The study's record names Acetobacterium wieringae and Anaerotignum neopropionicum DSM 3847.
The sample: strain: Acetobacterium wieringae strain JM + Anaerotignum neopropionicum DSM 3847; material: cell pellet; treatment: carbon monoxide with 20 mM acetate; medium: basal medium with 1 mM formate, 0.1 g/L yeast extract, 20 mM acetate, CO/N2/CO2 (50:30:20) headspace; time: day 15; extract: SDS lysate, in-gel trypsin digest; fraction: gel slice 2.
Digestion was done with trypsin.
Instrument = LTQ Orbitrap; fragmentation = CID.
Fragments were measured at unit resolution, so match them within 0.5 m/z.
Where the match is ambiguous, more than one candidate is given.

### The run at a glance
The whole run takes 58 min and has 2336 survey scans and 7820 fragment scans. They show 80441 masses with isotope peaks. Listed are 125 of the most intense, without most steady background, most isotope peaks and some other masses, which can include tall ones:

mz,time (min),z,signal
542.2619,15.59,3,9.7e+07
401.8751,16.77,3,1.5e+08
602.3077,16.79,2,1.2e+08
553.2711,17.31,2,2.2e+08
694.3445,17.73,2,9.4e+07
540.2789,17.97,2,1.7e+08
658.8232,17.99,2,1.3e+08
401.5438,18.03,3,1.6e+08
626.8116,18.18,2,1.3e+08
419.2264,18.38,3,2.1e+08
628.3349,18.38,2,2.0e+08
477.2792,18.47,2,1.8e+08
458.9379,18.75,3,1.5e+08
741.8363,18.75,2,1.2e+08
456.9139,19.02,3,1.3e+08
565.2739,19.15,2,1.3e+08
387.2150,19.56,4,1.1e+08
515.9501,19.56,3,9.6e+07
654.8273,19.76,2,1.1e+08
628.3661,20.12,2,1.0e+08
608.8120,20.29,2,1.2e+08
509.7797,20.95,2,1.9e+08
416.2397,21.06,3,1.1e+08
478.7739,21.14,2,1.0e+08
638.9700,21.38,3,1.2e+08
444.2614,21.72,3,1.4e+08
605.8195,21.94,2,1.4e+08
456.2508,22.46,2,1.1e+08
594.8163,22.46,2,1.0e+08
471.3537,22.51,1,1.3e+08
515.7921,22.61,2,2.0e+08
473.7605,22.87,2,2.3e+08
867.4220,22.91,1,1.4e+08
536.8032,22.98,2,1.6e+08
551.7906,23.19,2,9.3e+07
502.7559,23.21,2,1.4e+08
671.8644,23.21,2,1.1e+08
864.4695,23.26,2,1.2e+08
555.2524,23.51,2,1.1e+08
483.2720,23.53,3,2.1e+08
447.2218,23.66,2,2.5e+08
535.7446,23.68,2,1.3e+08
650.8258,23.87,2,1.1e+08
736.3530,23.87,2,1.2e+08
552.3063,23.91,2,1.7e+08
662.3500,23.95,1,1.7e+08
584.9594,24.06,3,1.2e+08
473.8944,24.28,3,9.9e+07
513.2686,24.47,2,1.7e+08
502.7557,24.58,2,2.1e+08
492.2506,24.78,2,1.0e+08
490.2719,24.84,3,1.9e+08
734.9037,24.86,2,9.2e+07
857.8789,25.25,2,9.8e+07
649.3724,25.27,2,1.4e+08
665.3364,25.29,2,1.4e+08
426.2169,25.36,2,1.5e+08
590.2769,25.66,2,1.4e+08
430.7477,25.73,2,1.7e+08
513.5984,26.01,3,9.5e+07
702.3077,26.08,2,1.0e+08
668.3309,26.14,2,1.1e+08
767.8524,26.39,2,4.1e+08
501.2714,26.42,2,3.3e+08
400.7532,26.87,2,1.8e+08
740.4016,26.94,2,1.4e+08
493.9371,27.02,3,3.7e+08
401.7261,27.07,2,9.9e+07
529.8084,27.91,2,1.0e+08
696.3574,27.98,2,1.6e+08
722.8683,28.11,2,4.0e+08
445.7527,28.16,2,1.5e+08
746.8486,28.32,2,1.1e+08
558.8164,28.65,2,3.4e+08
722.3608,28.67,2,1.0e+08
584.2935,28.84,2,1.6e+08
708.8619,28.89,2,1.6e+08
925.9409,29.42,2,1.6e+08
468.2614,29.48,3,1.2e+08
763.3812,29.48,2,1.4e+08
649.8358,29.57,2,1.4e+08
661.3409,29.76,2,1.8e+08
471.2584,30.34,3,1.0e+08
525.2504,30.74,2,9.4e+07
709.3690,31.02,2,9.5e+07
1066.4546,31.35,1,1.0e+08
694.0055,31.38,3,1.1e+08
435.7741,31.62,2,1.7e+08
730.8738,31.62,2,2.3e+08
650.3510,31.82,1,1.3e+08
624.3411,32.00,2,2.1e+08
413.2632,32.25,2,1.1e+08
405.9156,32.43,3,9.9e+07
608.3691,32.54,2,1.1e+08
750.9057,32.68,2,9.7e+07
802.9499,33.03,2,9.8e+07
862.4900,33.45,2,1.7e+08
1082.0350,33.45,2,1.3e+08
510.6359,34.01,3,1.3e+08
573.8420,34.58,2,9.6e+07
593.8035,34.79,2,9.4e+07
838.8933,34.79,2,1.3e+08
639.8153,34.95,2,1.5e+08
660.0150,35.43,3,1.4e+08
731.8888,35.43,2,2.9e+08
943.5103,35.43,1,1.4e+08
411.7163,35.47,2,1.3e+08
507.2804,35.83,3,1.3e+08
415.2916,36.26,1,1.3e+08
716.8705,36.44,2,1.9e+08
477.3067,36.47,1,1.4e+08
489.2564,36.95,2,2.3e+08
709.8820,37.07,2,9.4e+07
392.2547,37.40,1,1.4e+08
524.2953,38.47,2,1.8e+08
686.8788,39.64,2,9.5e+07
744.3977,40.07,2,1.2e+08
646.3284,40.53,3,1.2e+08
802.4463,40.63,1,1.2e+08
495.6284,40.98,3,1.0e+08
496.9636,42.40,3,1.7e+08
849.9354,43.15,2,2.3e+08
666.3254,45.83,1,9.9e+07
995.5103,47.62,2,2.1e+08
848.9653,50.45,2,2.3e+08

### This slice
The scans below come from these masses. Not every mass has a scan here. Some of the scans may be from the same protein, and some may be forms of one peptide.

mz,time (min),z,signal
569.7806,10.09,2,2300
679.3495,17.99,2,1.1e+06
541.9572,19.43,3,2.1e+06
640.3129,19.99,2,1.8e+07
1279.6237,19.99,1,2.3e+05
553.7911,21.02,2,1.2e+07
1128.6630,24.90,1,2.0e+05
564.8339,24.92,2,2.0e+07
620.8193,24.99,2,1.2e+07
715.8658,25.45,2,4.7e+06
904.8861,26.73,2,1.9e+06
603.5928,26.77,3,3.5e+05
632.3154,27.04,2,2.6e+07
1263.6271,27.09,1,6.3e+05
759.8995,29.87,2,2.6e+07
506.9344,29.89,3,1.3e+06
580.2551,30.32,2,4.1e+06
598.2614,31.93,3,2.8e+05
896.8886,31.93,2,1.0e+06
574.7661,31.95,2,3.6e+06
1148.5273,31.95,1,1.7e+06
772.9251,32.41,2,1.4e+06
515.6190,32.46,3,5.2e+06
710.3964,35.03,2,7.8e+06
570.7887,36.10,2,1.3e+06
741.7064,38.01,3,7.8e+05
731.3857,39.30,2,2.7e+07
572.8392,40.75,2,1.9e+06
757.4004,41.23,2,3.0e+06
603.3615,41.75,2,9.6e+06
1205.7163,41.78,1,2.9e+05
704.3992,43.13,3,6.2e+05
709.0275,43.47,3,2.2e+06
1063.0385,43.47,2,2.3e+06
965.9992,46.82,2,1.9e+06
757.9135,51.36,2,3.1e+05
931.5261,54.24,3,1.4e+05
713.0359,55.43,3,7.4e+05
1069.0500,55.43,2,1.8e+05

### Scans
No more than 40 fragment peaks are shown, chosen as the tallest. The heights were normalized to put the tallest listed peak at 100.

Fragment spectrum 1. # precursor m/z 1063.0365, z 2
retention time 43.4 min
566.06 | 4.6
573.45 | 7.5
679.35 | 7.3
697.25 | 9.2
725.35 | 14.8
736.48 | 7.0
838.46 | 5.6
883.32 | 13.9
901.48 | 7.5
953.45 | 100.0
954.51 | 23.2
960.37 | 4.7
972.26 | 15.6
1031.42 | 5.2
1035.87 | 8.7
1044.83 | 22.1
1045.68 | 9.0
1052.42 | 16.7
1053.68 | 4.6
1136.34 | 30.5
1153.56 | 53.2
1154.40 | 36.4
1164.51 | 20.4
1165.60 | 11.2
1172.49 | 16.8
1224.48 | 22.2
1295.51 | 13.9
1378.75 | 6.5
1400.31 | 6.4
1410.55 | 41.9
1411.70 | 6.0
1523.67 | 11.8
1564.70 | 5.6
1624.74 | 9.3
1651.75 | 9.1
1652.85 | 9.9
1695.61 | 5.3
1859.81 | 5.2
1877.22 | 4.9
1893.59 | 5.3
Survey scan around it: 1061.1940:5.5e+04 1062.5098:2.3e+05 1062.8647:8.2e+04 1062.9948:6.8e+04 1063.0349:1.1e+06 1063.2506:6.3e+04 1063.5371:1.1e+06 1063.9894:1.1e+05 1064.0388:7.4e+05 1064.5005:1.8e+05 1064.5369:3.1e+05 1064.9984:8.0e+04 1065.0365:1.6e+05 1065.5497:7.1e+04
Fragment assignments: 725.35 [y(6)], 838.46 [y(7) +I], 953.45 [y(8) +D], 1052.42 [y(9) +V], 1153.56 [y(10) +T], 1224.48 [y(11) +A], 1295.51 [y(12) +A], 1410.55 [y(13) +D], 1523.67 [y(14) +I], 1624.74 [y(15) +T], 1695.61 [y(16) +A], 901.48 [b(9)], 972.26 [b(10) +A], 1172.49 [b(12) +TV], 697.25 [b(7)-H2O], 883.32 [b(9)-H2O], 1859.81 [b(18)-H2O], 954.51 [y(8) iso1], 1154.40 [y(10) iso1], 1411.70 [y(13) iso1]
Best hit: ETAQATIDAATVDINSYITK
Chance of being right: 99%
From: Clostridial hydrophobic W (FXB42_07875, A0A5D0WPG9, Acetobacterium wieringae)

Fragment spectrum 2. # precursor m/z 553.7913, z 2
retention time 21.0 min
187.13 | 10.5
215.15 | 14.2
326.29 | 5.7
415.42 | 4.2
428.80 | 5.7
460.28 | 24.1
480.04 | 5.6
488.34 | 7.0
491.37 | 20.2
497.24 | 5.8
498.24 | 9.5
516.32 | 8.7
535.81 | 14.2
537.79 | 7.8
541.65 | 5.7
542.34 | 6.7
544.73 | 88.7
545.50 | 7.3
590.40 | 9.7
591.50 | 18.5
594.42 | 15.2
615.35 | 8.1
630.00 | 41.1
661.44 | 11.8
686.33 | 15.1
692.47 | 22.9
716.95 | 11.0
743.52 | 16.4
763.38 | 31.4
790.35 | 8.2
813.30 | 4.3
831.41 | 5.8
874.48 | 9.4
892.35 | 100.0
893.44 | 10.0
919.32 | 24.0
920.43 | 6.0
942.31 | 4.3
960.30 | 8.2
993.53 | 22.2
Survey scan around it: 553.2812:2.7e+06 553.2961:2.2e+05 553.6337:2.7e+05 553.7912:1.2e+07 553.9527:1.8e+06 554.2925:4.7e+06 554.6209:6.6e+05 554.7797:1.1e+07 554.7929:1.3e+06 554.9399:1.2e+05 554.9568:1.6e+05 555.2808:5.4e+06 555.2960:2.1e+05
Fragment assignments: 460.28 [y(4)], 591.50 [y(5) +M], 692.47 [y(6) +T], 763.38 [y(7) +A], 892.35 [y(8) +E], 993.53 [y(9) +T], 497.24 [y(9)²⁺], 215.15 [b(2) +IT], 415.42 [b(4) +EA], 516.32 [b(5) +T], 831.41 [b(8) +MAI], 874.48 [y(8)-H2O], 326.29 [b(3)-H2O], 498.24 [b(5)-H2O], 813.30 [b(8)-H2O], 187.13 [a(2)], 544.73 [p-H2O²⁺], 893.44 [y(8) iso1]
Best hit: ITEATMAIEK
Chance of being right: 99%
From: Clostridial hydrophobic W (FXB42_07875, A0A5D0WPG9, Acetobacterium wieringae)

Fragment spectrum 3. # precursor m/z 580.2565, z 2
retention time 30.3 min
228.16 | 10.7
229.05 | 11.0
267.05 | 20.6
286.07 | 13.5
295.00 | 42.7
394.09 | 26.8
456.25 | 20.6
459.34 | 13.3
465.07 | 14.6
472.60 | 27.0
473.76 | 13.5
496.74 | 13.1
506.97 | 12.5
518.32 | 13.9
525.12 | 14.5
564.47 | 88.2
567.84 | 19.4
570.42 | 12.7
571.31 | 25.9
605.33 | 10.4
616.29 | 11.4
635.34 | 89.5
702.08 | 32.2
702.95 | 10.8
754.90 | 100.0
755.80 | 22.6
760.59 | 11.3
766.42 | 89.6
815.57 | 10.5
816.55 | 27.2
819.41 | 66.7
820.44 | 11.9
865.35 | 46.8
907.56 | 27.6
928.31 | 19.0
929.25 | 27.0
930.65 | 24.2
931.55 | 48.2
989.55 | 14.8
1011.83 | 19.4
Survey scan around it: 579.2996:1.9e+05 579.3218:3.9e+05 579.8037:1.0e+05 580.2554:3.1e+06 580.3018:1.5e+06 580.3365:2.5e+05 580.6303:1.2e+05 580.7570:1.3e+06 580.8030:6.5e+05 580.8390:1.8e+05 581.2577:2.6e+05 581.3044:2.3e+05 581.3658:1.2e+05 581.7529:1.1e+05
Fragment assignments: 564.47 [y(5)], 635.34 [y(6) +A], 766.42 [y(7) +M], 865.35 [y(8) +V], 295.00 [b(2) +FF], 394.09 [b(3) +V], 525.12 [b(4) +M], 928.31 [b(8)], 267.05 [a(2)], 506.97 [y(4) or y(9)²⁺], 571.31 [p-H2O²⁺]
Best hit: FFVMAGC(cam)DGR
Chance of being right: 99%
From: Hydroxylamine reductase (hcp_2, A0A136WGP4, Anaerotignum neopropionicum)

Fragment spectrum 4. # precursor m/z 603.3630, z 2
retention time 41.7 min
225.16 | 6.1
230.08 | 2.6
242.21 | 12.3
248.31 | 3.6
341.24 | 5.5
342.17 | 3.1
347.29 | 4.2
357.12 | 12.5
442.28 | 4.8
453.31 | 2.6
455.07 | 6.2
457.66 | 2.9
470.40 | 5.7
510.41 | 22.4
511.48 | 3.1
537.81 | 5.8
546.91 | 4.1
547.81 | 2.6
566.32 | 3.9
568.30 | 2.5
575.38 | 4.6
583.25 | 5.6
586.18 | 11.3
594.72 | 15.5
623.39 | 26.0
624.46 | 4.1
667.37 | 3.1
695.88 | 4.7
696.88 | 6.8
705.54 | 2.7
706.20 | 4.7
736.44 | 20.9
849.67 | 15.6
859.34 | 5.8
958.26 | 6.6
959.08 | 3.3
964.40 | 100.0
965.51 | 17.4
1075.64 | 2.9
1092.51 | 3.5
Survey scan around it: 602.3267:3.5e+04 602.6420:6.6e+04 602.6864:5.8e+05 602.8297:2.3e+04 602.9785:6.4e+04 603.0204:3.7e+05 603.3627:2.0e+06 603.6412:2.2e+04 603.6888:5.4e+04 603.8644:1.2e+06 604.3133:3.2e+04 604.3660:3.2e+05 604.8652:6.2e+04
Fragment assignments: 248.31 [y(2) +TK], 347.29 [y(3) +V], 510.41 [y(4) +Y], 623.39 [y(5) +I], 736.44 [y(6) +L], 849.67 [y(7) +L], 964.40 [y(8) +D], 1092.51 [y(9) +Q], 546.91 [y(9)²⁺], 242.21 [b(2) +LQ], 357.12 [b(3) +D], 470.40 [b(4) +L], 583.25 [b(5) +L], 859.34 [b(7) +IY], 230.08 [y(2)-H2O], 1075.64 [y(9)-NH3], 225.16 [b(2)-NH3], 453.31 [b(4)-NH3], 566.32 [b(5)-NH3], 442.28 [a(4)], 511.48 [y(4) iso1], 624.46 [y(5) iso1], 965.51 [y(8) iso1]
Best hit: LQDLLIYVTK
Chance of being right: 98%
From: Hydroxylamine reductase (hcp_2, A0A136WGP4, Anaerotignum neopropionicum)

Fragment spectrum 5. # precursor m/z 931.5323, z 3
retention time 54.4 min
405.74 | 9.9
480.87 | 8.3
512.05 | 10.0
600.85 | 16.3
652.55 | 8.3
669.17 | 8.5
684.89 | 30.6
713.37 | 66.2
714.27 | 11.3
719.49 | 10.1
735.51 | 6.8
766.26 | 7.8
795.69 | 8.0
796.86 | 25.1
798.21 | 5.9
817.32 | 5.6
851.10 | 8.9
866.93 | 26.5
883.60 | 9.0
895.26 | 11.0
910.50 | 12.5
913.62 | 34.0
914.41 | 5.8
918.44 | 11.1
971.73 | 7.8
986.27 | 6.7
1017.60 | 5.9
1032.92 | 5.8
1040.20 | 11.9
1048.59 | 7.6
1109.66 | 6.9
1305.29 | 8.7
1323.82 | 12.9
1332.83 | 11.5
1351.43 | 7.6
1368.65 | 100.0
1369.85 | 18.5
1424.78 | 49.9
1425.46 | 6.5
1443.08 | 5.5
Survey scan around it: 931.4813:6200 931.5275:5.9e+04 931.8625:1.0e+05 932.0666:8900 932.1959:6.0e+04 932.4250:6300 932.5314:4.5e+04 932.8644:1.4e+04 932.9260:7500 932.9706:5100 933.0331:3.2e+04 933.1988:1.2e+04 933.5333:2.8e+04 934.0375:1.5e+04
Fragment assignments: 600.85 [y(10)²⁺], 1368.65 [y(12) +PA], 684.89 [y(12)²⁺], 798.21 [y(15)²⁺ +GGL], 1424.78 [b(14)], 713.37 [b(14)²⁺], 796.86 [b(16)²⁺ +PA], 910.50 [b(18)²⁺ +PE], 1040.20 [b(20)²⁺ +LF], 1323.82 [b(25)²⁺], 1109.66 [b(10)-NH3]
Best hit: LIARPDIISFAGGLPAPELFPVEELK
Chance of being right: 60%
Also possible: another sequence or form (confidence 40%)
From: 2-aminoadipate transaminase (lysN_2, A0A136WIH9, Anaerotignum neopropionicum), if the peptide is right

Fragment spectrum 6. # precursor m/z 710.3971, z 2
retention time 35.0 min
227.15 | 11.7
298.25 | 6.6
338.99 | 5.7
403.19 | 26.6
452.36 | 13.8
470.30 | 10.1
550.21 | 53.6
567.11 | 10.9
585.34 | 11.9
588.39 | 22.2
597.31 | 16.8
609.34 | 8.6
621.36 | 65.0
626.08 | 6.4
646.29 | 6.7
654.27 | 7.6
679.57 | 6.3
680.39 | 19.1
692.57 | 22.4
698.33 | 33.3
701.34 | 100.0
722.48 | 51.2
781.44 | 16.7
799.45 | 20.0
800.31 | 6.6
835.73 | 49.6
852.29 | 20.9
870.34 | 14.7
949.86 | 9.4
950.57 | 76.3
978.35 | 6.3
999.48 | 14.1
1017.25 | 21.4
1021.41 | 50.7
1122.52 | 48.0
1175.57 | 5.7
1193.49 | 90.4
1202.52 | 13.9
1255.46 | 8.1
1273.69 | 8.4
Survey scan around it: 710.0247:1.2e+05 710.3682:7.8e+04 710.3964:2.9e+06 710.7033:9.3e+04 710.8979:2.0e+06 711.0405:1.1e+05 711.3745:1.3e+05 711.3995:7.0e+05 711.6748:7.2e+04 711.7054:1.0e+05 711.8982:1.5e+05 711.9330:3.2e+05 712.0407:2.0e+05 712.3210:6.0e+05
Fragment assignments: 403.19 [y(4)], 550.21 [y(5) +F], 621.36 [y(6) +A], 722.48 [y(7) +T], 835.73 [y(8) +L], 950.57 [y(9) +D], 1021.41 [y(10) +A], 1122.52 [y(11) +T], 1193.49 [y(12) +A], 597.31 [y(12)²⁺], 654.27 [y(13)²⁺ +I], 227.15 [b(2) +LI], 298.25 [b(3) +A], 470.30 [b(5) +TA], 585.34 [b(6) +D], 698.33 [b(7) +L], 799.45 [b(8) +T], 870.34 [b(9) +A], 1202.52 [b(12) +FNA], 1273.69 [b(13) +A], 1175.57 [y(12)-H2O], 588.39 [y(12)-H2O²⁺], 452.36 [b(5)-H2O], 567.11 [b(6)-H2O], 680.39 [b(7)-H2O], 781.44 [b(8)-H2O], 852.29 [b(9)-H2O], 999.48 [b(10)-H2O], 1255.46 [b(13)-H2O], 701.34 [p-H2O²⁺], 800.31 [b(8) iso1]
Best hit: LIATADLTAFNAAK
Chance of being right: 99%
From: Clostridial hydrophobic W (FXB42_07875, A0A5D0WPG9, Acetobacterium wieringae)

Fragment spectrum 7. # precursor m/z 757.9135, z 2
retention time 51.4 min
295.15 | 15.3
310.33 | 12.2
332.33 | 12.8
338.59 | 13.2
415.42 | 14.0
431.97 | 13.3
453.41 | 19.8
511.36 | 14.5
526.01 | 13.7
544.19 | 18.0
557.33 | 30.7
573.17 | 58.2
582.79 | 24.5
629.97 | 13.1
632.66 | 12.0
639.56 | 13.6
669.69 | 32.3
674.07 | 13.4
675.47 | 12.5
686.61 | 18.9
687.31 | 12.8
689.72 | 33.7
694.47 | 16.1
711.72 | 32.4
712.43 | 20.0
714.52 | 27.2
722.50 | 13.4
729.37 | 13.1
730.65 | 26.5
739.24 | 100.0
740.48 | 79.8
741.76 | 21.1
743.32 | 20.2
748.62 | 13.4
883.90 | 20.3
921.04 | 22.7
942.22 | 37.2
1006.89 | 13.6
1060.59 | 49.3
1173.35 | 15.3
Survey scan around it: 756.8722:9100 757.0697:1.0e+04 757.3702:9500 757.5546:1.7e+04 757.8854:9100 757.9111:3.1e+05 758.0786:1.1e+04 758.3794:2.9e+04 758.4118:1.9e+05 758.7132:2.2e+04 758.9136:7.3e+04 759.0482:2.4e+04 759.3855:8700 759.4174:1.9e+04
Fragment assignments: 573.17 [y(5)], 686.61 [y(6) +I], 1060.59 [y(10)], 1173.35 [y(11) +L], 714.52 [b(7)], 942.22 [b(9) +DI]
Best hit: LDLLDGSDIGDLLR
Chance of being right: 45%
Also possible: another sequence or form (confidence 55%)
From: 2-aminoadipate transaminase (lysN_2, A0A136WIH9, Anaerotignum neopropionicum), if the peptide is right

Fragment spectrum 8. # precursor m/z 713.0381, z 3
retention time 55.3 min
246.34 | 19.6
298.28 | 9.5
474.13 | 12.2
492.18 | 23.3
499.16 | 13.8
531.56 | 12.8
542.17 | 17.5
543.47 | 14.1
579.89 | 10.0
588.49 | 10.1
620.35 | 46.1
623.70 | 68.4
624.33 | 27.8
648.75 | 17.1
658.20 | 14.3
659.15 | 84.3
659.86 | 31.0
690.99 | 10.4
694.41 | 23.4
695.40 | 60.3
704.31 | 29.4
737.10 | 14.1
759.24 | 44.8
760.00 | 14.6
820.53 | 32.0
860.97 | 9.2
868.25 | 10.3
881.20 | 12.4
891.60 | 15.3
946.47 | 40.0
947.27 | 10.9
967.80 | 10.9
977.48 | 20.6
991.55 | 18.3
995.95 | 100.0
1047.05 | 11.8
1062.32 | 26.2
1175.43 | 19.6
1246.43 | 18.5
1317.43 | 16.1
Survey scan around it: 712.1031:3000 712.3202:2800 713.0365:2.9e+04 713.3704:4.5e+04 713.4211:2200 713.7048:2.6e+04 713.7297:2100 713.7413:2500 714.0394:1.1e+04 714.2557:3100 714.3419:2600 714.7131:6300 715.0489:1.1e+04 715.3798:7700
Fragment assignments: 246.34 [y(2) +VK], 492.18 [y(4) +DM], 620.35 [y(5) +Q], 820.53 [y(7) +VT], 891.60 [y(8) +A], 977.48 [y(18)²⁺], 991.55 [b(9)], 1062.32 [b(10) +A], 531.56 [b(10)²⁺], 1175.43 [b(11) +L], 588.49 [b(11)²⁺], 1246.43 [b(12) +A], 623.70 [b(12)²⁺], 659.15 [b(13)²⁺ +A], 759.24 [b(15)²⁺ +VT], 881.20 [b(17)²⁺ +QD], 946.47 [b(18)²⁺ +M], 995.95 [b(19)²⁺ +V], 474.13 [y(4)-H2O], 704.31 [y(6)-NH3]
Best hit: LADLTNYEAALAAVTQDMVK
Chance of being right: 90%
From: Clostridial hydrophobic W (FXB42_07875, A0A5D0WPG9, Acetobacterium wieringae)

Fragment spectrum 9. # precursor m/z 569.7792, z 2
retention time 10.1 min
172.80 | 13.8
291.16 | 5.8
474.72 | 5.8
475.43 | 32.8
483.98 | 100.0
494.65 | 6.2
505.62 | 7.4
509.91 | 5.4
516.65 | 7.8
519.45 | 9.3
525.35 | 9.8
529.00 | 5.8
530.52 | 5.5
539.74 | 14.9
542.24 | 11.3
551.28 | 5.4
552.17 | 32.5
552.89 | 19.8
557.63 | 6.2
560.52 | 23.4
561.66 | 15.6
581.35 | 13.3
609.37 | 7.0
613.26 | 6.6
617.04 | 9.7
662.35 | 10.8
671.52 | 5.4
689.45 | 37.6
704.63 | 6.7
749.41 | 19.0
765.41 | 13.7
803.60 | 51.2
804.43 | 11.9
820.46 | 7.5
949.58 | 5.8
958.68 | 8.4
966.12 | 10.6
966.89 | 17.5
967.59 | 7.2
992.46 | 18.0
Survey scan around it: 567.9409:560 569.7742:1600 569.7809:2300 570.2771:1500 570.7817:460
Fragment assignments: 689.45 [y(6)], 803.60 [y(7) +N], 483.98 [y(8)²⁺ +Y], 519.45 [y(9)²⁺ +A], 765.41 [b(7)], 992.46 [b(9) +QV], 671.52 [y(6)-H2O], 949.58 [y(8)-NH3], 804.43 [y(7) iso1]
Best hit: TAYNNNSQVK
Chance of being right: 99%
From: Clostridial hydrophobic W (FXB42_07875, A0A5D0WPG9, Acetobacterium wieringae)

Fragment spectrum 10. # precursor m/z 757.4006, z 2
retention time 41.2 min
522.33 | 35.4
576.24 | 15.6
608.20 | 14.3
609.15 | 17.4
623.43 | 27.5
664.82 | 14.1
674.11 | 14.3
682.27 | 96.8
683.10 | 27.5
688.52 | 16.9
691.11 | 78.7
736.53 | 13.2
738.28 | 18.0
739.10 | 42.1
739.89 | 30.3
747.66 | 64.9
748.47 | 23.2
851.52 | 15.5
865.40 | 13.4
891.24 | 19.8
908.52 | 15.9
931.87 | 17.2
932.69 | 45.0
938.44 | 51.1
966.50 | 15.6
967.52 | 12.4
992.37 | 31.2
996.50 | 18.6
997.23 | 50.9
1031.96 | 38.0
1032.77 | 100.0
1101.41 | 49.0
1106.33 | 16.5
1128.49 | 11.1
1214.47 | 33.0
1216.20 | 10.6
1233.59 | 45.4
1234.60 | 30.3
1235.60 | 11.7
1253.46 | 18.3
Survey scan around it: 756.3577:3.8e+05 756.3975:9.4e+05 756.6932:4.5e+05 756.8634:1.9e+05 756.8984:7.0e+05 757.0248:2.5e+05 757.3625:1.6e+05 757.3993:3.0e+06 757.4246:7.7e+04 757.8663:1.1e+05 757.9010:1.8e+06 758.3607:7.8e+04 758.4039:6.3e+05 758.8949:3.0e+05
Fragment assignments: 522.33 [y(4)], 623.43 [y(5) +T], 736.53 [y(6) +L], 851.52 [y(7) +D], 938.44 [y(8) +S], 1101.41 [y(9) +Y], 1214.47 [y(10) +L], 576.24 [b(5)], 891.24 [b(8) +SDL], 992.37 [b(9) +T], 1106.33 [b(10) +N], 1253.46 [b(11) +F]
Best hit: SLVLYSDLTNFNK
Chance of being right: 99%
From: Clostridial hydrophobic W (FXB42_07875, A0A5D0WPG9, Acetobacterium wieringae)

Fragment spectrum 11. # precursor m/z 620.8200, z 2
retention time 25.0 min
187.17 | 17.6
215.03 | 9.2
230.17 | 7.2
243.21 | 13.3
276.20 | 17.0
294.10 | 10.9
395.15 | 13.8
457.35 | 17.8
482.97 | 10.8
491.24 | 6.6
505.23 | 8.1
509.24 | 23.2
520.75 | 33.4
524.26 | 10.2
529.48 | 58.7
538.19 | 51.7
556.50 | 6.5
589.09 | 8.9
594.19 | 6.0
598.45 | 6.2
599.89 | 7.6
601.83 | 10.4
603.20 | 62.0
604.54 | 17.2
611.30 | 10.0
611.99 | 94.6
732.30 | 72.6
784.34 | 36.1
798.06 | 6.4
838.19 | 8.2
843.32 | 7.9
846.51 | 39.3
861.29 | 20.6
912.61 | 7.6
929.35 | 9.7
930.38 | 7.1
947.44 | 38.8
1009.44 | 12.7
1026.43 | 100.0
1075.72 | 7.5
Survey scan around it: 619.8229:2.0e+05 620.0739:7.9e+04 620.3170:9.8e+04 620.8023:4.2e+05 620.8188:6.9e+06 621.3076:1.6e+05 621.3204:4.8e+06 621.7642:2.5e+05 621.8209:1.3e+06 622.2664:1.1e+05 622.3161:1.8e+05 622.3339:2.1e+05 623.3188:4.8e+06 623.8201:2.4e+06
Fragment assignments: 294.10 [y(2) +M(ox)K], 509.24 [y(4) +KS], 1026.43 [y(8)], 215.03 [b(2) +IT], 603.20 [b(5) +EKM], 732.30 [b(6) +E], 947.44 [b(8) +KS], 491.24 [y(4)-H2O], 1009.44 [y(8)-NH3], 843.32 [b(7)-NH3], 929.35 [b(8)-H2O], 187.17 [a(2)], 611.99 [p-H2O²⁺]
Best hit: ITEKMEKSM(ox)K
Chance of being right: 25%
Also possible: another sequence or form (confidence 75%)
From: Peptidase C39-like domain-containing protein (FXB42_02395, A0A5D0WWC2, Acetobacterium wieringae), if the peptide is right

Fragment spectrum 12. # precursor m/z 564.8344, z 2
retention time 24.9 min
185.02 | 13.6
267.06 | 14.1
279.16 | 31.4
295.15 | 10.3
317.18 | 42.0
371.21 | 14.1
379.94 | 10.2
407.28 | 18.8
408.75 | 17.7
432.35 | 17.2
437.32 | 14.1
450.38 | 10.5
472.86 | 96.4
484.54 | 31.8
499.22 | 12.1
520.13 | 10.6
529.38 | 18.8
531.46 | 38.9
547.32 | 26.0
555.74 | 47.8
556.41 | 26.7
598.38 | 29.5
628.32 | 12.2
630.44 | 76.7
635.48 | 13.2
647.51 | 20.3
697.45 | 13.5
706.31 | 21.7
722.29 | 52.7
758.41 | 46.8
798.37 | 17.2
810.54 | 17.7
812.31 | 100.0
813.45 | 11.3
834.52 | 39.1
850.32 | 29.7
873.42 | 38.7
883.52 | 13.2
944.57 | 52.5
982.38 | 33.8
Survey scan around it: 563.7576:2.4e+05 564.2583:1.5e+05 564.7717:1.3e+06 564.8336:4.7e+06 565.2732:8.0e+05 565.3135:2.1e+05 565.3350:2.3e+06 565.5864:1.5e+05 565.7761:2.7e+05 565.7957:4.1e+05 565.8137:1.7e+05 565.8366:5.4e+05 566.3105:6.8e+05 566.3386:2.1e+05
Fragment assignments: 317.18 [y(3) +AVK], 432.35 [y(4) +D], 531.46 [y(5) +V], 630.44 [y(6) +V], 758.41 [y(7) +K], 379.94 [y(7)²⁺], 873.42 [y(8) +D], 437.32 [y(8)²⁺], 944.57 [y(9) +A], 472.86 [y(9)²⁺], 529.38 [y(10)²⁺ +L], 185.02 [b(2) +AL], 371.21 [b(4) +AD], 499.22 [b(5) +K], 598.38 [b(6) +V], 697.45 [b(7) +V], 812.31 [b(8) +D], 883.52 [b(9) +A], 982.38 [b(10) +V], 555.74 [p-H2O²⁺], 813.45 [b(8) iso1]
Best hit: ALADKVVDAVK
Chance of being right: 99%
From: Hydroxylamine reductase (hcp_2, A0A136WGP4, Anaerotignum neopropionicum)

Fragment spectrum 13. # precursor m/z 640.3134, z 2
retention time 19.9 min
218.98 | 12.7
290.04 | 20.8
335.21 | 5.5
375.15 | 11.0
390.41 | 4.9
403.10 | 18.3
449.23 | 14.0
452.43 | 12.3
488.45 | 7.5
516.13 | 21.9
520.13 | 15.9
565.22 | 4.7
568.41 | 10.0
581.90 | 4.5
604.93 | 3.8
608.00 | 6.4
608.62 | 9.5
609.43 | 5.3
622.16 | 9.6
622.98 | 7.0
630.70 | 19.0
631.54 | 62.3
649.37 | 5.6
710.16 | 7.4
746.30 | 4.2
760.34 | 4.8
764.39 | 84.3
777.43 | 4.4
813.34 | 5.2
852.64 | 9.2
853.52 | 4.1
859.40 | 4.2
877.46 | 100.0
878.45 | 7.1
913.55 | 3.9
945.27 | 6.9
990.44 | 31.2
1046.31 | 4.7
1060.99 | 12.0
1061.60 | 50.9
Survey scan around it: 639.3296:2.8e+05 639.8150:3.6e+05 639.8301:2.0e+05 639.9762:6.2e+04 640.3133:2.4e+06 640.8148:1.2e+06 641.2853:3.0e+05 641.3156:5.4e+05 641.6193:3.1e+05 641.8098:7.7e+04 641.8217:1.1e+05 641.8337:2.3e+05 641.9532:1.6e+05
Fragment assignments: 335.21 [y(3) +TSK], 449.23 [y(4) +N], 520.13 [y(5) +A], 649.37 [y(6) +E], 764.39 [y(7) +D], 877.46 [y(8) +L], 990.44 [y(9) +L], 1061.60 [y(10) +A], 604.93 [y(11)²⁺ +M(ox)], 218.98 [b(2) +AM(ox)], 290.04 [b(3) +A], 403.10 [b(4) +L], 516.13 [b(5) +L], 760.34 [b(7) +DE], 945.27 [b(9) +AN], 1046.31 [b(10) +T], 746.30 [y(7)-H2O], 859.40 [y(8)-H2O], 813.34 [b(8)-H2O], 375.15 [a(4)], 631.54 [p-H2O²⁺], 878.45 [y(8) iso1]
Best hit: AM(ox)ALLDEANTSK
Chance of being right: 99%
From: Hydroxylamine reductase (hcp_2, A0A136WGP4, Anaerotignum neopropionicum)

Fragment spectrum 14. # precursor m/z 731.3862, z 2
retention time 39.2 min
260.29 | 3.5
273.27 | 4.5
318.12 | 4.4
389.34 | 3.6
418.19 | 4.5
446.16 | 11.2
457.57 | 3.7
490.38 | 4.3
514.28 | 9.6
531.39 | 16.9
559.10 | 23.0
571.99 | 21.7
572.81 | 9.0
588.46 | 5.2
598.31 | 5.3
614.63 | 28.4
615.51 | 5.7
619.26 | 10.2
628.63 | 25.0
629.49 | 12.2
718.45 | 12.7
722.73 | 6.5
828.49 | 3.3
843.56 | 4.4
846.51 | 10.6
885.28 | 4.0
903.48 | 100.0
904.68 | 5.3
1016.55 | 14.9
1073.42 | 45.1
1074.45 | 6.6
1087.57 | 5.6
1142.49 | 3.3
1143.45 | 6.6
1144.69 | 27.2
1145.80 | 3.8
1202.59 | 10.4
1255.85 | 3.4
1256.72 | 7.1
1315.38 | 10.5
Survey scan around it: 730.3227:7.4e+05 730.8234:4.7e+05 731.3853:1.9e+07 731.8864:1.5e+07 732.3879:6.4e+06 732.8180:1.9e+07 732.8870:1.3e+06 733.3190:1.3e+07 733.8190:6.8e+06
Fragment assignments: 260.29 [y(2) +IK], 490.38 [y(4) +DD], 619.26 [y(5) +E], 718.45 [y(6) +V], 846.51 [y(7) +Q], 903.48 [y(8) +G], 1016.55 [y(9) +I], 1073.42 [y(10) +G], 1144.69 [y(11) +A], 318.12 [b(3) +FGI], 389.34 [b(4) +A], 446.16 [b(5) +G], 559.10 [b(6) +I], 843.56 [b(9) +GQV], 1087.57 [b(11) +ED], 1202.59 [b(12) +D], 828.49 [y(7)-H2O], 598.31 [b(7)-H2O], 418.19 [a(5)], 531.39 [a(6)], 588.46 [a(7)], 1074.45 [y(10) iso1], 1145.80 [y(11) iso1]
Best hit: FGIAGIGQVEDDIK
Chance of being right: 99%
From: Hydroxylamine reductase (hcp_2, A0A136WGP4, Anaerotignum neopropionicum)

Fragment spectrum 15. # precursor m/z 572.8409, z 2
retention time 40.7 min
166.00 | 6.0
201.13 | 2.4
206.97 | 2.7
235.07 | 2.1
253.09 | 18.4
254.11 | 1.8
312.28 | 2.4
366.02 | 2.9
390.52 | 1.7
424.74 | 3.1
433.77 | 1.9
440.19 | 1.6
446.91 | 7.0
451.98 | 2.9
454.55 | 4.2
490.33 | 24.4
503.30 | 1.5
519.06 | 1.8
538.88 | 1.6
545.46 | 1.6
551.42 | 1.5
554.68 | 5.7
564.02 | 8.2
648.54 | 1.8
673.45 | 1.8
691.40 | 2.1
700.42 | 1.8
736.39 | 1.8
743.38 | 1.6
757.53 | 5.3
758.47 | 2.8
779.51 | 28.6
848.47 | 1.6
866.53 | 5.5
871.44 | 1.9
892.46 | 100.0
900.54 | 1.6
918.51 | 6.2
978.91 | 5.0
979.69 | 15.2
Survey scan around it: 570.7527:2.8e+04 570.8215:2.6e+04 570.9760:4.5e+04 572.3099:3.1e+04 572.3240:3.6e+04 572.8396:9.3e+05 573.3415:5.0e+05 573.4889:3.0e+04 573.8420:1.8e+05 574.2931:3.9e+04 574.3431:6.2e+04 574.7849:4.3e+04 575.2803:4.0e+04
Fragment assignments: 166.00 [y(1) +F], 253.09 [y(2) +S], 366.02 [y(3) +I], 691.40 [y(6) +PDI], 918.51 [y(8) +AR], 454.55 [b(4)], 779.51 [b(7) +PDI], 892.46 [b(8) +I], 446.91 [b(8)²⁺], 979.69 [b(9) +S], 490.33 [b(9)²⁺], 235.07 [y(2)-H2O], 564.02 [p-H2O²⁺]
Best hit: LIARPDIISF
Chance of being right: 99%
From: 2-aminoadipate transaminase (lysN_2, A0A136WIH9, Anaerotignum neopropionicum)

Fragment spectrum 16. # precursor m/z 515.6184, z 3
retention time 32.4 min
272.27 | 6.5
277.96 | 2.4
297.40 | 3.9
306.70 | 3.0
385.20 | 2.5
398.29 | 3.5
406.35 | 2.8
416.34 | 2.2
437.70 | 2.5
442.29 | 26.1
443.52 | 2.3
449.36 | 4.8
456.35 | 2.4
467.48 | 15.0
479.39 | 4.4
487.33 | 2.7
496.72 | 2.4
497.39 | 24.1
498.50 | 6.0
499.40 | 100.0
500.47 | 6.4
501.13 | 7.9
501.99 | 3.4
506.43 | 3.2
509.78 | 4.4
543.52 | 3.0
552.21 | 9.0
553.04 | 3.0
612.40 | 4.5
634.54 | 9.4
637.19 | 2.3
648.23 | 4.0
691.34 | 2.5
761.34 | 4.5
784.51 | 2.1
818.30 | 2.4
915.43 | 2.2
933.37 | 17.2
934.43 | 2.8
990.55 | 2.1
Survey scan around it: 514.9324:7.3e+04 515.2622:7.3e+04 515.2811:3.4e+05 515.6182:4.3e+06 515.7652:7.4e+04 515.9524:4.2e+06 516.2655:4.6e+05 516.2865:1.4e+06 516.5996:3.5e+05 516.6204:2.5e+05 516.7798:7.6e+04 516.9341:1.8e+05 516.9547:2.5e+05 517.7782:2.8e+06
Fragment assignments: 272.27 [y(2) +PR], 385.20 [y(3) +I], 442.29 [y(4) +G], 499.40 [y(5) +G], 612.40 [y(6) +I], 784.51 [y(8) +GD], 449.36 [y(9)²⁺ +L], 634.54 [y(12)²⁺ +KLE], 691.34 [y(13)²⁺ +N], 406.35 [b(3) +YNK], 648.23 [b(5) +LE], 761.34 [b(6) +L], 933.37 [b(8) +GD], 467.48 [b(8)²⁺], 552.21 [b(10)²⁺ +IG], 915.43 [b(8)-H2O], 500.47 [y(5) iso1], 934.43 [b(8) iso1]
Best hit: YNKLELGDIGGIPR
Chance of being right: 99%
From: Hydroxylamine reductase (hcp_2, A0A136WGP4, Anaerotignum neopropionicum)

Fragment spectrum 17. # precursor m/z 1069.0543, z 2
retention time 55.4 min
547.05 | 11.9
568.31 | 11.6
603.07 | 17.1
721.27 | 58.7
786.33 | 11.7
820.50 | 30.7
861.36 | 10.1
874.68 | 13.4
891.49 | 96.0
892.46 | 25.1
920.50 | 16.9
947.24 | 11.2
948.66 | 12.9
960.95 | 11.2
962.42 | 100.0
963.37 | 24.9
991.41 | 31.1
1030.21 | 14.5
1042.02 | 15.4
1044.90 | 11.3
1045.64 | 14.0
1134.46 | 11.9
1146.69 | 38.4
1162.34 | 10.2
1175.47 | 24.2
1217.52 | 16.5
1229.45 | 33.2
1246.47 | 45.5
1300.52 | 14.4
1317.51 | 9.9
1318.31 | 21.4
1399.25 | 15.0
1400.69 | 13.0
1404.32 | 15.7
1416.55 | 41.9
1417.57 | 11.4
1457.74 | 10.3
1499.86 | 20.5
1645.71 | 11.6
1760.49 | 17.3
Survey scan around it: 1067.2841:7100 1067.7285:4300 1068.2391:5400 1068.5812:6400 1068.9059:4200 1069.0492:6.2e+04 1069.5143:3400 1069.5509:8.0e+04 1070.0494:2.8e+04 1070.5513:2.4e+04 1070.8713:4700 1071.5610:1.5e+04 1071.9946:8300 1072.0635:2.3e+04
Same neutral mass as scan 8, at another charge and at about the same time. Shared peaks include scan 8's b(9), b(11), b(12), y(7) and y(8).
Fragment assignments: 721.27 [y(6)], 820.50 [y(7) +V], 891.49 [y(8) +A], 962.42 [y(9) +A], 1146.69 [y(11) +AL], 1217.52 [y(12) +A], 920.50 [b(8)], 991.41 [b(9) +A], 1175.47 [b(11) +AL], 1246.47 [b(12) +A], 1317.51 [b(13) +A], 1416.55 [b(14) +V], 1645.71 [b(16) +TQ], 603.07 [y(5)-NH3], 1229.45 [b(12)-NH3], 1300.52 [b(13)-NH3], 1499.86 [b(15)-H2O], 1417.57 [b(14) iso1]
Best hit: LADLTNYEAALAAVTQDMVK
Chance of being right: 90%
From: Clostridial hydrophobic W (FXB42_07875, A0A5D0WPG9, Acetobacterium wieringae)

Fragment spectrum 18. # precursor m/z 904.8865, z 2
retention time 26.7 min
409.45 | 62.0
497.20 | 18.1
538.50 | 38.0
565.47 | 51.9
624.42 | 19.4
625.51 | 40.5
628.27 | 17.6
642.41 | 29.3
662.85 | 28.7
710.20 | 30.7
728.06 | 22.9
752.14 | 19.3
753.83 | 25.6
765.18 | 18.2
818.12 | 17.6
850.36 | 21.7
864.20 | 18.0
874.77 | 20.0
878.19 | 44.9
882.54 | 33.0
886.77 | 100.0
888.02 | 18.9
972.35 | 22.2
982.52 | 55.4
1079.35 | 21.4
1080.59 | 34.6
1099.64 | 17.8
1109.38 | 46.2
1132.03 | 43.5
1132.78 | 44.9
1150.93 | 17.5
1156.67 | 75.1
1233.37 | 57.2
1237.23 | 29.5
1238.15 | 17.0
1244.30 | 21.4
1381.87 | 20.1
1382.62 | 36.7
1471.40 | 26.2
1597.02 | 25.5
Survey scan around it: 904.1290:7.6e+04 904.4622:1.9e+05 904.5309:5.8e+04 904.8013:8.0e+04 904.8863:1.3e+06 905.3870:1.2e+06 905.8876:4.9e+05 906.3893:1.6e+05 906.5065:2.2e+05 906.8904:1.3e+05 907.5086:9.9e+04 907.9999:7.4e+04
Fragment assignments: 409.45 [y(3) +AYR], 565.47 [y(5) +GV], 1132.78 [y(10)], 1233.37 [y(11) +T], 1244.30 [b(11)], 1471.40 [b(14) +GVA], 1079.35 [b(10)-H2O], 1382.62 [b(13)-H2O]
Best hit: EETDTTSDM(ox)AFGVAYR
Chance of being right: 85%
Also possible: another sequence or form (confidence 15%)
From: Clostridial hydrophobic W (FXB42_07875, A0A5D0WPG9, Acetobacterium wieringae)

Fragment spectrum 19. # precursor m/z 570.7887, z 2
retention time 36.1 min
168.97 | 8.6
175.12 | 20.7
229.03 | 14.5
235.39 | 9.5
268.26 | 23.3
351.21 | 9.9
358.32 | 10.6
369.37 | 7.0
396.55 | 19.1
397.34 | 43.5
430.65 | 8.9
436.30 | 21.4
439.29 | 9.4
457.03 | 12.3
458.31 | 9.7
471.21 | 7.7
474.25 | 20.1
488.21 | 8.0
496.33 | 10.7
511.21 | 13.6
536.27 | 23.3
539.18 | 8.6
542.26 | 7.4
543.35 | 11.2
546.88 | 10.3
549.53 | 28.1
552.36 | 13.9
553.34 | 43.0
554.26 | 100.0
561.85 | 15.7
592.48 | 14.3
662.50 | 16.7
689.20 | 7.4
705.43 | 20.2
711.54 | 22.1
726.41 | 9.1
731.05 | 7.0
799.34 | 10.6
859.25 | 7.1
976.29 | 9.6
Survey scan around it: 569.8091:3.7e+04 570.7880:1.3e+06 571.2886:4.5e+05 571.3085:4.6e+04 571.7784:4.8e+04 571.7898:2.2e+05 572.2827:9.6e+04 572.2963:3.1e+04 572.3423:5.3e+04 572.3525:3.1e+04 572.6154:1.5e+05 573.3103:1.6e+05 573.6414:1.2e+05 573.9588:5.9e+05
Fragment assignments: 436.30 [y(4)], 549.53 [y(5) +I], 662.50 [y(6) +I], 396.55 [y(7)²⁺ +E], 592.48 [b(5)], 705.43 [b(6) +I], 561.85 [p-H2O²⁺]
Best hit: DFSEIIAM(ox)AK
Chance of being right: 95%
From: Hydroxylamine reductase (hcp_2, A0A136WGP4, Anaerotignum neopropionicum)

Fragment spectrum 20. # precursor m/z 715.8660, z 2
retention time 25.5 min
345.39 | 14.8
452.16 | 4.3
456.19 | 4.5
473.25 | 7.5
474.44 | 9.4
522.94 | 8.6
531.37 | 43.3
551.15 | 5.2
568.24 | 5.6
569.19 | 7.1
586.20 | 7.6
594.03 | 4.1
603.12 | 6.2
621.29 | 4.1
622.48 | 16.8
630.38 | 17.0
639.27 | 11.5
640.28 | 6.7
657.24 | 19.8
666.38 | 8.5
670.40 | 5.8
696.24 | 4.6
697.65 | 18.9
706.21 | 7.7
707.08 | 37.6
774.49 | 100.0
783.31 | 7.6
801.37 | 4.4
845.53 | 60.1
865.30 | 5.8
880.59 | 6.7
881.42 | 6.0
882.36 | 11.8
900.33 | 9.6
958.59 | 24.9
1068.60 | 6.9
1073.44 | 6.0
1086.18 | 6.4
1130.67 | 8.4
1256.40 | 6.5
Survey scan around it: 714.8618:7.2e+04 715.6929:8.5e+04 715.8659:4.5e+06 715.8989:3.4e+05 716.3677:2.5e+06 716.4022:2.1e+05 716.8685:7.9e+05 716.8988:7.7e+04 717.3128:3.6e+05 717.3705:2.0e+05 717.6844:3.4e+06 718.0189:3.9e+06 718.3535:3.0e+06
Fragment assignments: 345.39 [y(3) +GLR], 474.44 [y(4) +E], 531.37 [y(5) +G], 630.38 [y(6) +V], 774.49 [y(8) +GS], 845.53 [y(9) +A], 958.59 [y(10) +L], 1130.67 [y(12) +GD], 666.38 [y(14)²⁺ +SN], 473.25 [b(5)], 586.20 [b(6) +L], 657.24 [b(7) +A], 801.37 [b(9) +GS], 456.19 [b(5)-NH3], 568.24 [b(6)-H2O], 569.19 [b(6)-NH3], 639.27 [b(7)-H2O], 783.31 [b(9)-H2O], 882.36 [b(10)-H2O], 1068.60 [b(12)-H2O], 707.08 [p-H2O²⁺]
Best hit: VSNGDLAGSVGEGLR
Chance of being right: 99%
From: Clostridial hydrophobic W (FXB42_07875, A0A5D0WPG9, Acetobacterium wieringae)

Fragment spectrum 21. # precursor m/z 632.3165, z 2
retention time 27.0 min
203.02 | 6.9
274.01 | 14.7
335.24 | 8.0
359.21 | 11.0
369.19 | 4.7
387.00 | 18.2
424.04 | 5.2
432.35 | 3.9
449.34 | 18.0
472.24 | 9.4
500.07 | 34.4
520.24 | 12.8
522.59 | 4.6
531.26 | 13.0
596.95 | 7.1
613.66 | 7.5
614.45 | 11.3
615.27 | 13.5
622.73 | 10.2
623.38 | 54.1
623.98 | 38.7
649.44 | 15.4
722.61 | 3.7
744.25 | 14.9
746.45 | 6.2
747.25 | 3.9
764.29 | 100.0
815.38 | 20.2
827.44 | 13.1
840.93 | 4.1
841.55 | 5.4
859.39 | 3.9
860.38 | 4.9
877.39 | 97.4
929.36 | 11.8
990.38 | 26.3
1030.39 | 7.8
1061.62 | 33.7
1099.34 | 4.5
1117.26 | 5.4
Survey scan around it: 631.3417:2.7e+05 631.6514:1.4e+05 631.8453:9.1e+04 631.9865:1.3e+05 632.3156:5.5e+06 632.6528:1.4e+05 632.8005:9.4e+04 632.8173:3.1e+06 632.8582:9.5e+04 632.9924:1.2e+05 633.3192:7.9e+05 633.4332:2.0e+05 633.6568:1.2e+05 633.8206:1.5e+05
Against scan 13, the neutral mass is about 15.99 Da lighter. Shared peaks include scan 13's y(3), y(4), y(5), y(6), y(7), y(8), y(9) and y(10). Moved by the same mass: that scan's b(2) to 203.02, b(3) to 274.01, b(4) to 387.00, b(5) to 500.07, b(7) to 744.25.
Fragment assignments: 335.24 [y(3) +TSK], 449.34 [y(4) +N], 520.24 [y(5) +A], 649.44 [y(6) +E], 764.29 [y(7) +D], 877.39 [y(8) +L], 990.38 [y(9) +L], 1061.62 [y(10) +A], 531.26 [y(10)²⁺], 596.95 [y(11)²⁺ +M], 203.02 [b(2) +AM], 274.01 [b(3) +A], 387.00 [b(4) +L], 500.07 [b(5) +L], 615.27 [b(6) +D], 744.25 [b(7) +E], 815.38 [b(8) +A], 929.36 [b(9) +N], 1030.39 [b(10) +T], 1117.26 [b(11) +S], 432.35 [y(4)-NH3], 746.45 [y(7)-H2O], 859.39 [y(8)-H2O], 860.38 [y(8)-NH3], 369.19 [b(4)-H2O], 1099.34 [b(11)-H2O], 359.21 [a(4)], 472.24 [a(5)], 623.38 [p-H2O²⁺]
Best hit: AMALLDEANTSK
Chance of being right: 99%
From: Hydroxylamine reductase (hcp_2, A0A136WGP4, Anaerotignum neopropionicum)

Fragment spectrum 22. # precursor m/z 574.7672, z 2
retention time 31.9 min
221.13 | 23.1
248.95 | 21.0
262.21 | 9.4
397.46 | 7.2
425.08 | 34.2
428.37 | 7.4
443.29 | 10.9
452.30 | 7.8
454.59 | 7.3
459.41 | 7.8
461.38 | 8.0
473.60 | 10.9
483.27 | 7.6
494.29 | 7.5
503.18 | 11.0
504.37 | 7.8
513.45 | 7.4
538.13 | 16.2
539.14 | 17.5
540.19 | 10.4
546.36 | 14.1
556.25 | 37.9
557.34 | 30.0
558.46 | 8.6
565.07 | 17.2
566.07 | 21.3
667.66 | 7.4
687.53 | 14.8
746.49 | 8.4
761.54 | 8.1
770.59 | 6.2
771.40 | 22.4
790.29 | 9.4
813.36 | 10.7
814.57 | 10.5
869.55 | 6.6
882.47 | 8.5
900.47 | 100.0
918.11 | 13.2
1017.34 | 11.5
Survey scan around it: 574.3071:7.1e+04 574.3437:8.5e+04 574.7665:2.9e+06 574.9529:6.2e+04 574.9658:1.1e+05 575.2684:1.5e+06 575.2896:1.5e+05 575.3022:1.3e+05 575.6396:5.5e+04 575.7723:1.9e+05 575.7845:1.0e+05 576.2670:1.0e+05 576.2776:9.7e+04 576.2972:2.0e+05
Fragment assignments: 494.29 [y(4)], 771.40 [y(6) +NY], 900.47 [y(7) +E], 248.95 [b(2) +TF], 882.47 [y(7)-H2O], 221.13 [a(2)], 566.07 [p-H2O²⁺]
Best hit: TFENYFEAK
Chance of being right: 90%
From: UDP-N-acetylmuramoyl-L-alanyl-D-glutamate--L-lysine ligase (murE, A0A1F2PJ54, Acetobacterium wieringae)

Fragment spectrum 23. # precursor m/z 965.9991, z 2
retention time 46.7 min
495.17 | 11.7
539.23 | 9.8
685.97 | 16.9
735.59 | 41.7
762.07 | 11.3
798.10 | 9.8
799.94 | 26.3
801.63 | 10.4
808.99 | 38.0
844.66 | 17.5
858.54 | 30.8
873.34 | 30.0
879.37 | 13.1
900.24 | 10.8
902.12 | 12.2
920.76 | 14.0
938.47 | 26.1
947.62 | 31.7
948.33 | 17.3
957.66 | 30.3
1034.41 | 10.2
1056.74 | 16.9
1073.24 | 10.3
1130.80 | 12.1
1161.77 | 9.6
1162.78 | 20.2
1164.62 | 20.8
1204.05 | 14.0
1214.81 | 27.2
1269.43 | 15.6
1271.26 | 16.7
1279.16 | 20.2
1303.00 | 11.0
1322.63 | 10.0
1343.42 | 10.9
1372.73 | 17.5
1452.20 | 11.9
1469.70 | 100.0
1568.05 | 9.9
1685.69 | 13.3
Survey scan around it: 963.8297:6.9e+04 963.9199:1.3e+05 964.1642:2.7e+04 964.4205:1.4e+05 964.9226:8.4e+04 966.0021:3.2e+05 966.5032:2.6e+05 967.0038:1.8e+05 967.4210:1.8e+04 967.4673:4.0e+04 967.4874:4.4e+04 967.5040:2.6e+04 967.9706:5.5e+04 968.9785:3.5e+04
Fragment assignments: 801.63 [y(7)], 858.54 [y(8) +G], 1056.74 [y(10) +VV], 1214.81 [y(12) +SA], 1372.73 [y(14) +TG], 1469.70 [y(15) +P], 735.59 [y(15)²⁺], 808.99 [y(16)²⁺ +F], 873.34 [y(17)²⁺ +E], 902.12 [y(18)²⁺ +G], 1685.69 [b(18)], 799.94 [y(16)-H2O²⁺]
Best hit: GAGEFPTGSAVVGDIIDVAR
Chance of being right: 99%
From: Homoserine dehydrogenase (hom, A0A136WF35, Anaerotignum neopropionicum)

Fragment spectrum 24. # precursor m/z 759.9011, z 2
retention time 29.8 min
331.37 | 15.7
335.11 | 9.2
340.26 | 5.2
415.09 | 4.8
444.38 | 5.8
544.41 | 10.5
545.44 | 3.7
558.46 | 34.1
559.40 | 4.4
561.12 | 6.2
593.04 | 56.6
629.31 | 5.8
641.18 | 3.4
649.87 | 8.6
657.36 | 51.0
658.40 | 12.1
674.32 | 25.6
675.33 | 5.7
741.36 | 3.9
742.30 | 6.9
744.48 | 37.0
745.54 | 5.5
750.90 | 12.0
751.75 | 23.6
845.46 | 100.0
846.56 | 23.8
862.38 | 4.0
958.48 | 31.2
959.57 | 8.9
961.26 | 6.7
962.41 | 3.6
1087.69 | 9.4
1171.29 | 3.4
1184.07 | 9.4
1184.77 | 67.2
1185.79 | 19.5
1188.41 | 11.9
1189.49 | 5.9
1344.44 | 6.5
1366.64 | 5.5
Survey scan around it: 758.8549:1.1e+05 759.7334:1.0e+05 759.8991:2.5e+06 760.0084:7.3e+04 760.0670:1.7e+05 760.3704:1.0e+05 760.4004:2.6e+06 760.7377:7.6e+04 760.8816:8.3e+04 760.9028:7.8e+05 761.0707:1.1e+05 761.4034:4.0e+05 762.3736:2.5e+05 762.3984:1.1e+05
Fragment assignments: 331.37 [y(3) +GVR], 444.38 [y(4) +I], 558.46 [y(5) +N], 657.36 [y(6) +V], 744.48 [y(7) +S], 845.46 [y(8) +T], 958.48 [y(9) +I], 1087.69 [y(10) +E], 1184.77 [y(11) +P], 593.04 [y(11)²⁺], 649.87 [y(12)²⁺ +N], 335.11 [b(3) +YGN], 561.12 [b(5) +PE], 674.32 [b(6) +I], 862.38 [b(8) +TS], 961.26 [b(9) +V], 1188.41 [b(11) +NI], 1344.44 [b(13) +GV], 415.09 [b(4)-NH3], 544.41 [y(10)²⁺ or b(5)-NH3], 750.90 [p-H2O²⁺], 751.75 [p-NH3²⁺], 559.40 [y(5) iso1], 658.40 [y(6) iso1], 675.33 [b(6) iso1], 745.54 [y(7) iso1], 846.56 [y(8) iso1], 959.57 [y(9) iso1], 962.41 [b(9) iso1], 1185.79 [y(11) iso1], 1189.49 [b(11) iso1]
Best hit: YGNPEITSVNIGVR
Chance of being right: 99%
From: Hydroxylamine reductase (hcp_2, A0A136WGP4, Anaerotignum neopropionicum)

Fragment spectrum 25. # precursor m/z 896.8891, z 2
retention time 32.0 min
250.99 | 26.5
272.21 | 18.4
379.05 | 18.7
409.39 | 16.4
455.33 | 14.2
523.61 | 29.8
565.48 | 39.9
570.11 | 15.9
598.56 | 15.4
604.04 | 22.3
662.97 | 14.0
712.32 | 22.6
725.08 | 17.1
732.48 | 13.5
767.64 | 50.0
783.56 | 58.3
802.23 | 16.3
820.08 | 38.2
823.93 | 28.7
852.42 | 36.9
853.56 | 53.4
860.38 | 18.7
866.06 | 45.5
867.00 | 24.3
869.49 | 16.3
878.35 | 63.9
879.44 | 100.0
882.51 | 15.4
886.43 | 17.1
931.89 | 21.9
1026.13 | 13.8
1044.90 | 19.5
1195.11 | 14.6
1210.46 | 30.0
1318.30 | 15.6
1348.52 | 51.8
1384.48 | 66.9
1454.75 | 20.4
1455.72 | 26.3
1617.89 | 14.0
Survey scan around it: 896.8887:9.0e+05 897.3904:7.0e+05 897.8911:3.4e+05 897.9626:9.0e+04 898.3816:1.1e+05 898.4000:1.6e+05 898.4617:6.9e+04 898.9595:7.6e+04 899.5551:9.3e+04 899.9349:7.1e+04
Relative to scan 18, this peptide measures about 15.99 Da lighter. The peaks in common include scan 18's y(3) and y(5). Moved by the same mass: scan 18's b(14) to 1455.72.
Fragment assignments: 409.39 [y(3) +AYR], 565.48 [y(5) +GV], 712.32 [y(6) +F], 783.56 [y(7) +A], 879.44 [b(8)], 1384.48 [b(13)], 1455.72 [b(14) +A], 1210.46 [b(11)-H2O]
Best hit: EETDTTSDMAFGVAYR
Chance of being right: 99%
From: Clostridial hydrophobic W (FXB42_07875, A0A5D0WPG9, Acetobacterium wieringae)

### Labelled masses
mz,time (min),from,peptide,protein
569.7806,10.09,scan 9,TAYNNNSQVK,Clostridial hydrophobic W (A0A5D0WPG9)
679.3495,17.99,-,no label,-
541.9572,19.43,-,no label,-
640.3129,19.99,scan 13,AM(ox)ALLDEANTSK,Hydroxylamine reductase (A0A136WGP4)
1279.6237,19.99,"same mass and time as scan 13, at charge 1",AM(ox)ALLDEANTSK,Hydroxylamine reductase (A0A136WGP4)
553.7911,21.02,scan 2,ITEATMAIEK,Clostridial hydrophobic W (A0A5D0WPG9)
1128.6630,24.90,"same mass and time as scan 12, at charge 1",ALADKVVDAVK,Hydroxylamine reductase (A0A136WGP4)
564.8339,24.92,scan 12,ALADKVVDAVK,Hydroxylamine reductase (A0A136WGP4)
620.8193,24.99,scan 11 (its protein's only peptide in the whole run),ITEKMEKSM(ox)K (only a guess),"Peptidase C39-like domain-containing protein (A0A5D0WWC2), if the peptide is right (rests on one peptide)"
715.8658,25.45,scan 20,VSNGDLAGSVGEGLR,Clostridial hydrophobic W (A0A5D0WPG9)
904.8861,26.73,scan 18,EETDTTSDM(ox)AFGVAYR,Clostridial hydrophobic W (A0A5D0WPG9)
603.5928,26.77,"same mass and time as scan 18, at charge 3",EETDTTSDM(ox)AFGVAYR,Clostridial hydrophobic W (A0A5D0WPG9)
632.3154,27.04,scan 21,AMALLDEANTSK,Hydroxylamine reductase (A0A136WGP4)
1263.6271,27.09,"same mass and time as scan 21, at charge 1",AMALLDEANTSK,Hydroxylamine reductase (A0A136WGP4)
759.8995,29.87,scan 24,YGNPEITSVNIGVR,Hydroxylamine reductase (A0A136WGP4)
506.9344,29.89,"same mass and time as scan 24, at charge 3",YGNPEITSVNIGVR,Hydroxylamine reductase (A0A136WGP4)
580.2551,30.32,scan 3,FFVMAGC(cam)DGR,Hydroxylamine reductase (A0A136WGP4)
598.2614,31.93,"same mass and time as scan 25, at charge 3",EETDTTSDMAFGVAYR,Clostridial hydrophobic W (A0A5D0WPG9)
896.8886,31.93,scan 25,EETDTTSDMAFGVAYR,Clostridial hydrophobic W (A0A5D0WPG9)
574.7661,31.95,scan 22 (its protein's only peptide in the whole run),TFENYFEAK,murE (rests on one peptide)
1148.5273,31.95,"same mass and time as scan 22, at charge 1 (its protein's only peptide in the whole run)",TFENYFEAK,murE (rests on one peptide)
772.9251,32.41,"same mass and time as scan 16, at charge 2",YNKLELGDIGGIPR,Hydroxylamine reductase (A0A136WGP4)
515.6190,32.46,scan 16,YNKLELGDIGGIPR,Hydroxylamine reductase (A0A136WGP4)
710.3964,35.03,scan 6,LIATADLTAFNAAK,Clostridial hydrophobic W (A0A5D0WPG9)
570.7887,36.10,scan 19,DFSEIIAM(ox)AK,Hydroxylamine reductase (A0A136WGP4)
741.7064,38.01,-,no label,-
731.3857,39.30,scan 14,FGIAGIGQVEDDIK,Hydroxylamine reductase (A0A136WGP4)
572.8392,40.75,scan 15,LIARPDIISF,2-aminoadipate transaminase (A0A136WIH9)
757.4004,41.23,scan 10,SLVLYSDLTNFNK,Clostridial hydrophobic W (A0A5D0WPG9)
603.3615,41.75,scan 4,LQDLLIYVTK,Hydroxylamine reductase (A0A136WGP4)
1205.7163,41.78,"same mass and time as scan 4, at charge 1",LQDLLIYVTK,Hydroxylamine reductase (A0A136WGP4)
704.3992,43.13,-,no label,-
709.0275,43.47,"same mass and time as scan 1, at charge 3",ETAQATIDAATVDINSYITK,Clostridial hydrophobic W (A0A5D0WPG9)
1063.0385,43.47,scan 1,ETAQATIDAATVDINSYITK,Clostridial hydrophobic W (A0A5D0WPG9)
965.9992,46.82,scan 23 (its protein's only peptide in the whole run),GAGEFPTGSAVVGDIIDVAR,hom (rests on one peptide)
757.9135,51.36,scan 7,LDLLDGSDIGDLLR (only a guess),"2-aminoadipate transaminase (A0A136WIH9), if the peptide is right"
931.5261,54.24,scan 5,LIARPDIISFAGGLPAPELFPVEELK (uncertain),"2-aminoadipate transaminase (A0A136WIH9), if the peptide is right"
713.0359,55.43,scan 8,LADLTNYEAALAAVTQDMVK,Clostridial hydrophobic W (A0A5D0WPG9)
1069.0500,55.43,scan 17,LADLTNYEAALAAVTQDMVK,Clostridial hydrophobic W (A0A5D0WPG9)

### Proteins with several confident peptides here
- Scans 1, 2, 6, 8, 9, 10, 17, 18, 20 and 25: 8 peptides of Clostridial hydrophobic W (FXB42_07875, A0A5D0WPG9, Acetobacterium wieringae). These scans cover residues 15-30, 91-105, 211-220, 289-308, 345-357, 405-438 and 453-462 of its 656 residues.
- Scans 3, 4, 12, 13, 14, 16, 19, 21 and 24: 8 peptides of Hydroxylamine reductase (hcp_2, A0A136WGP4, Anaerotignum neopropionicum). These scans cover residues 32-41, 202-227, 341-350, 374-384, 391-400, 430-443 and 525-538 of its 543 residues.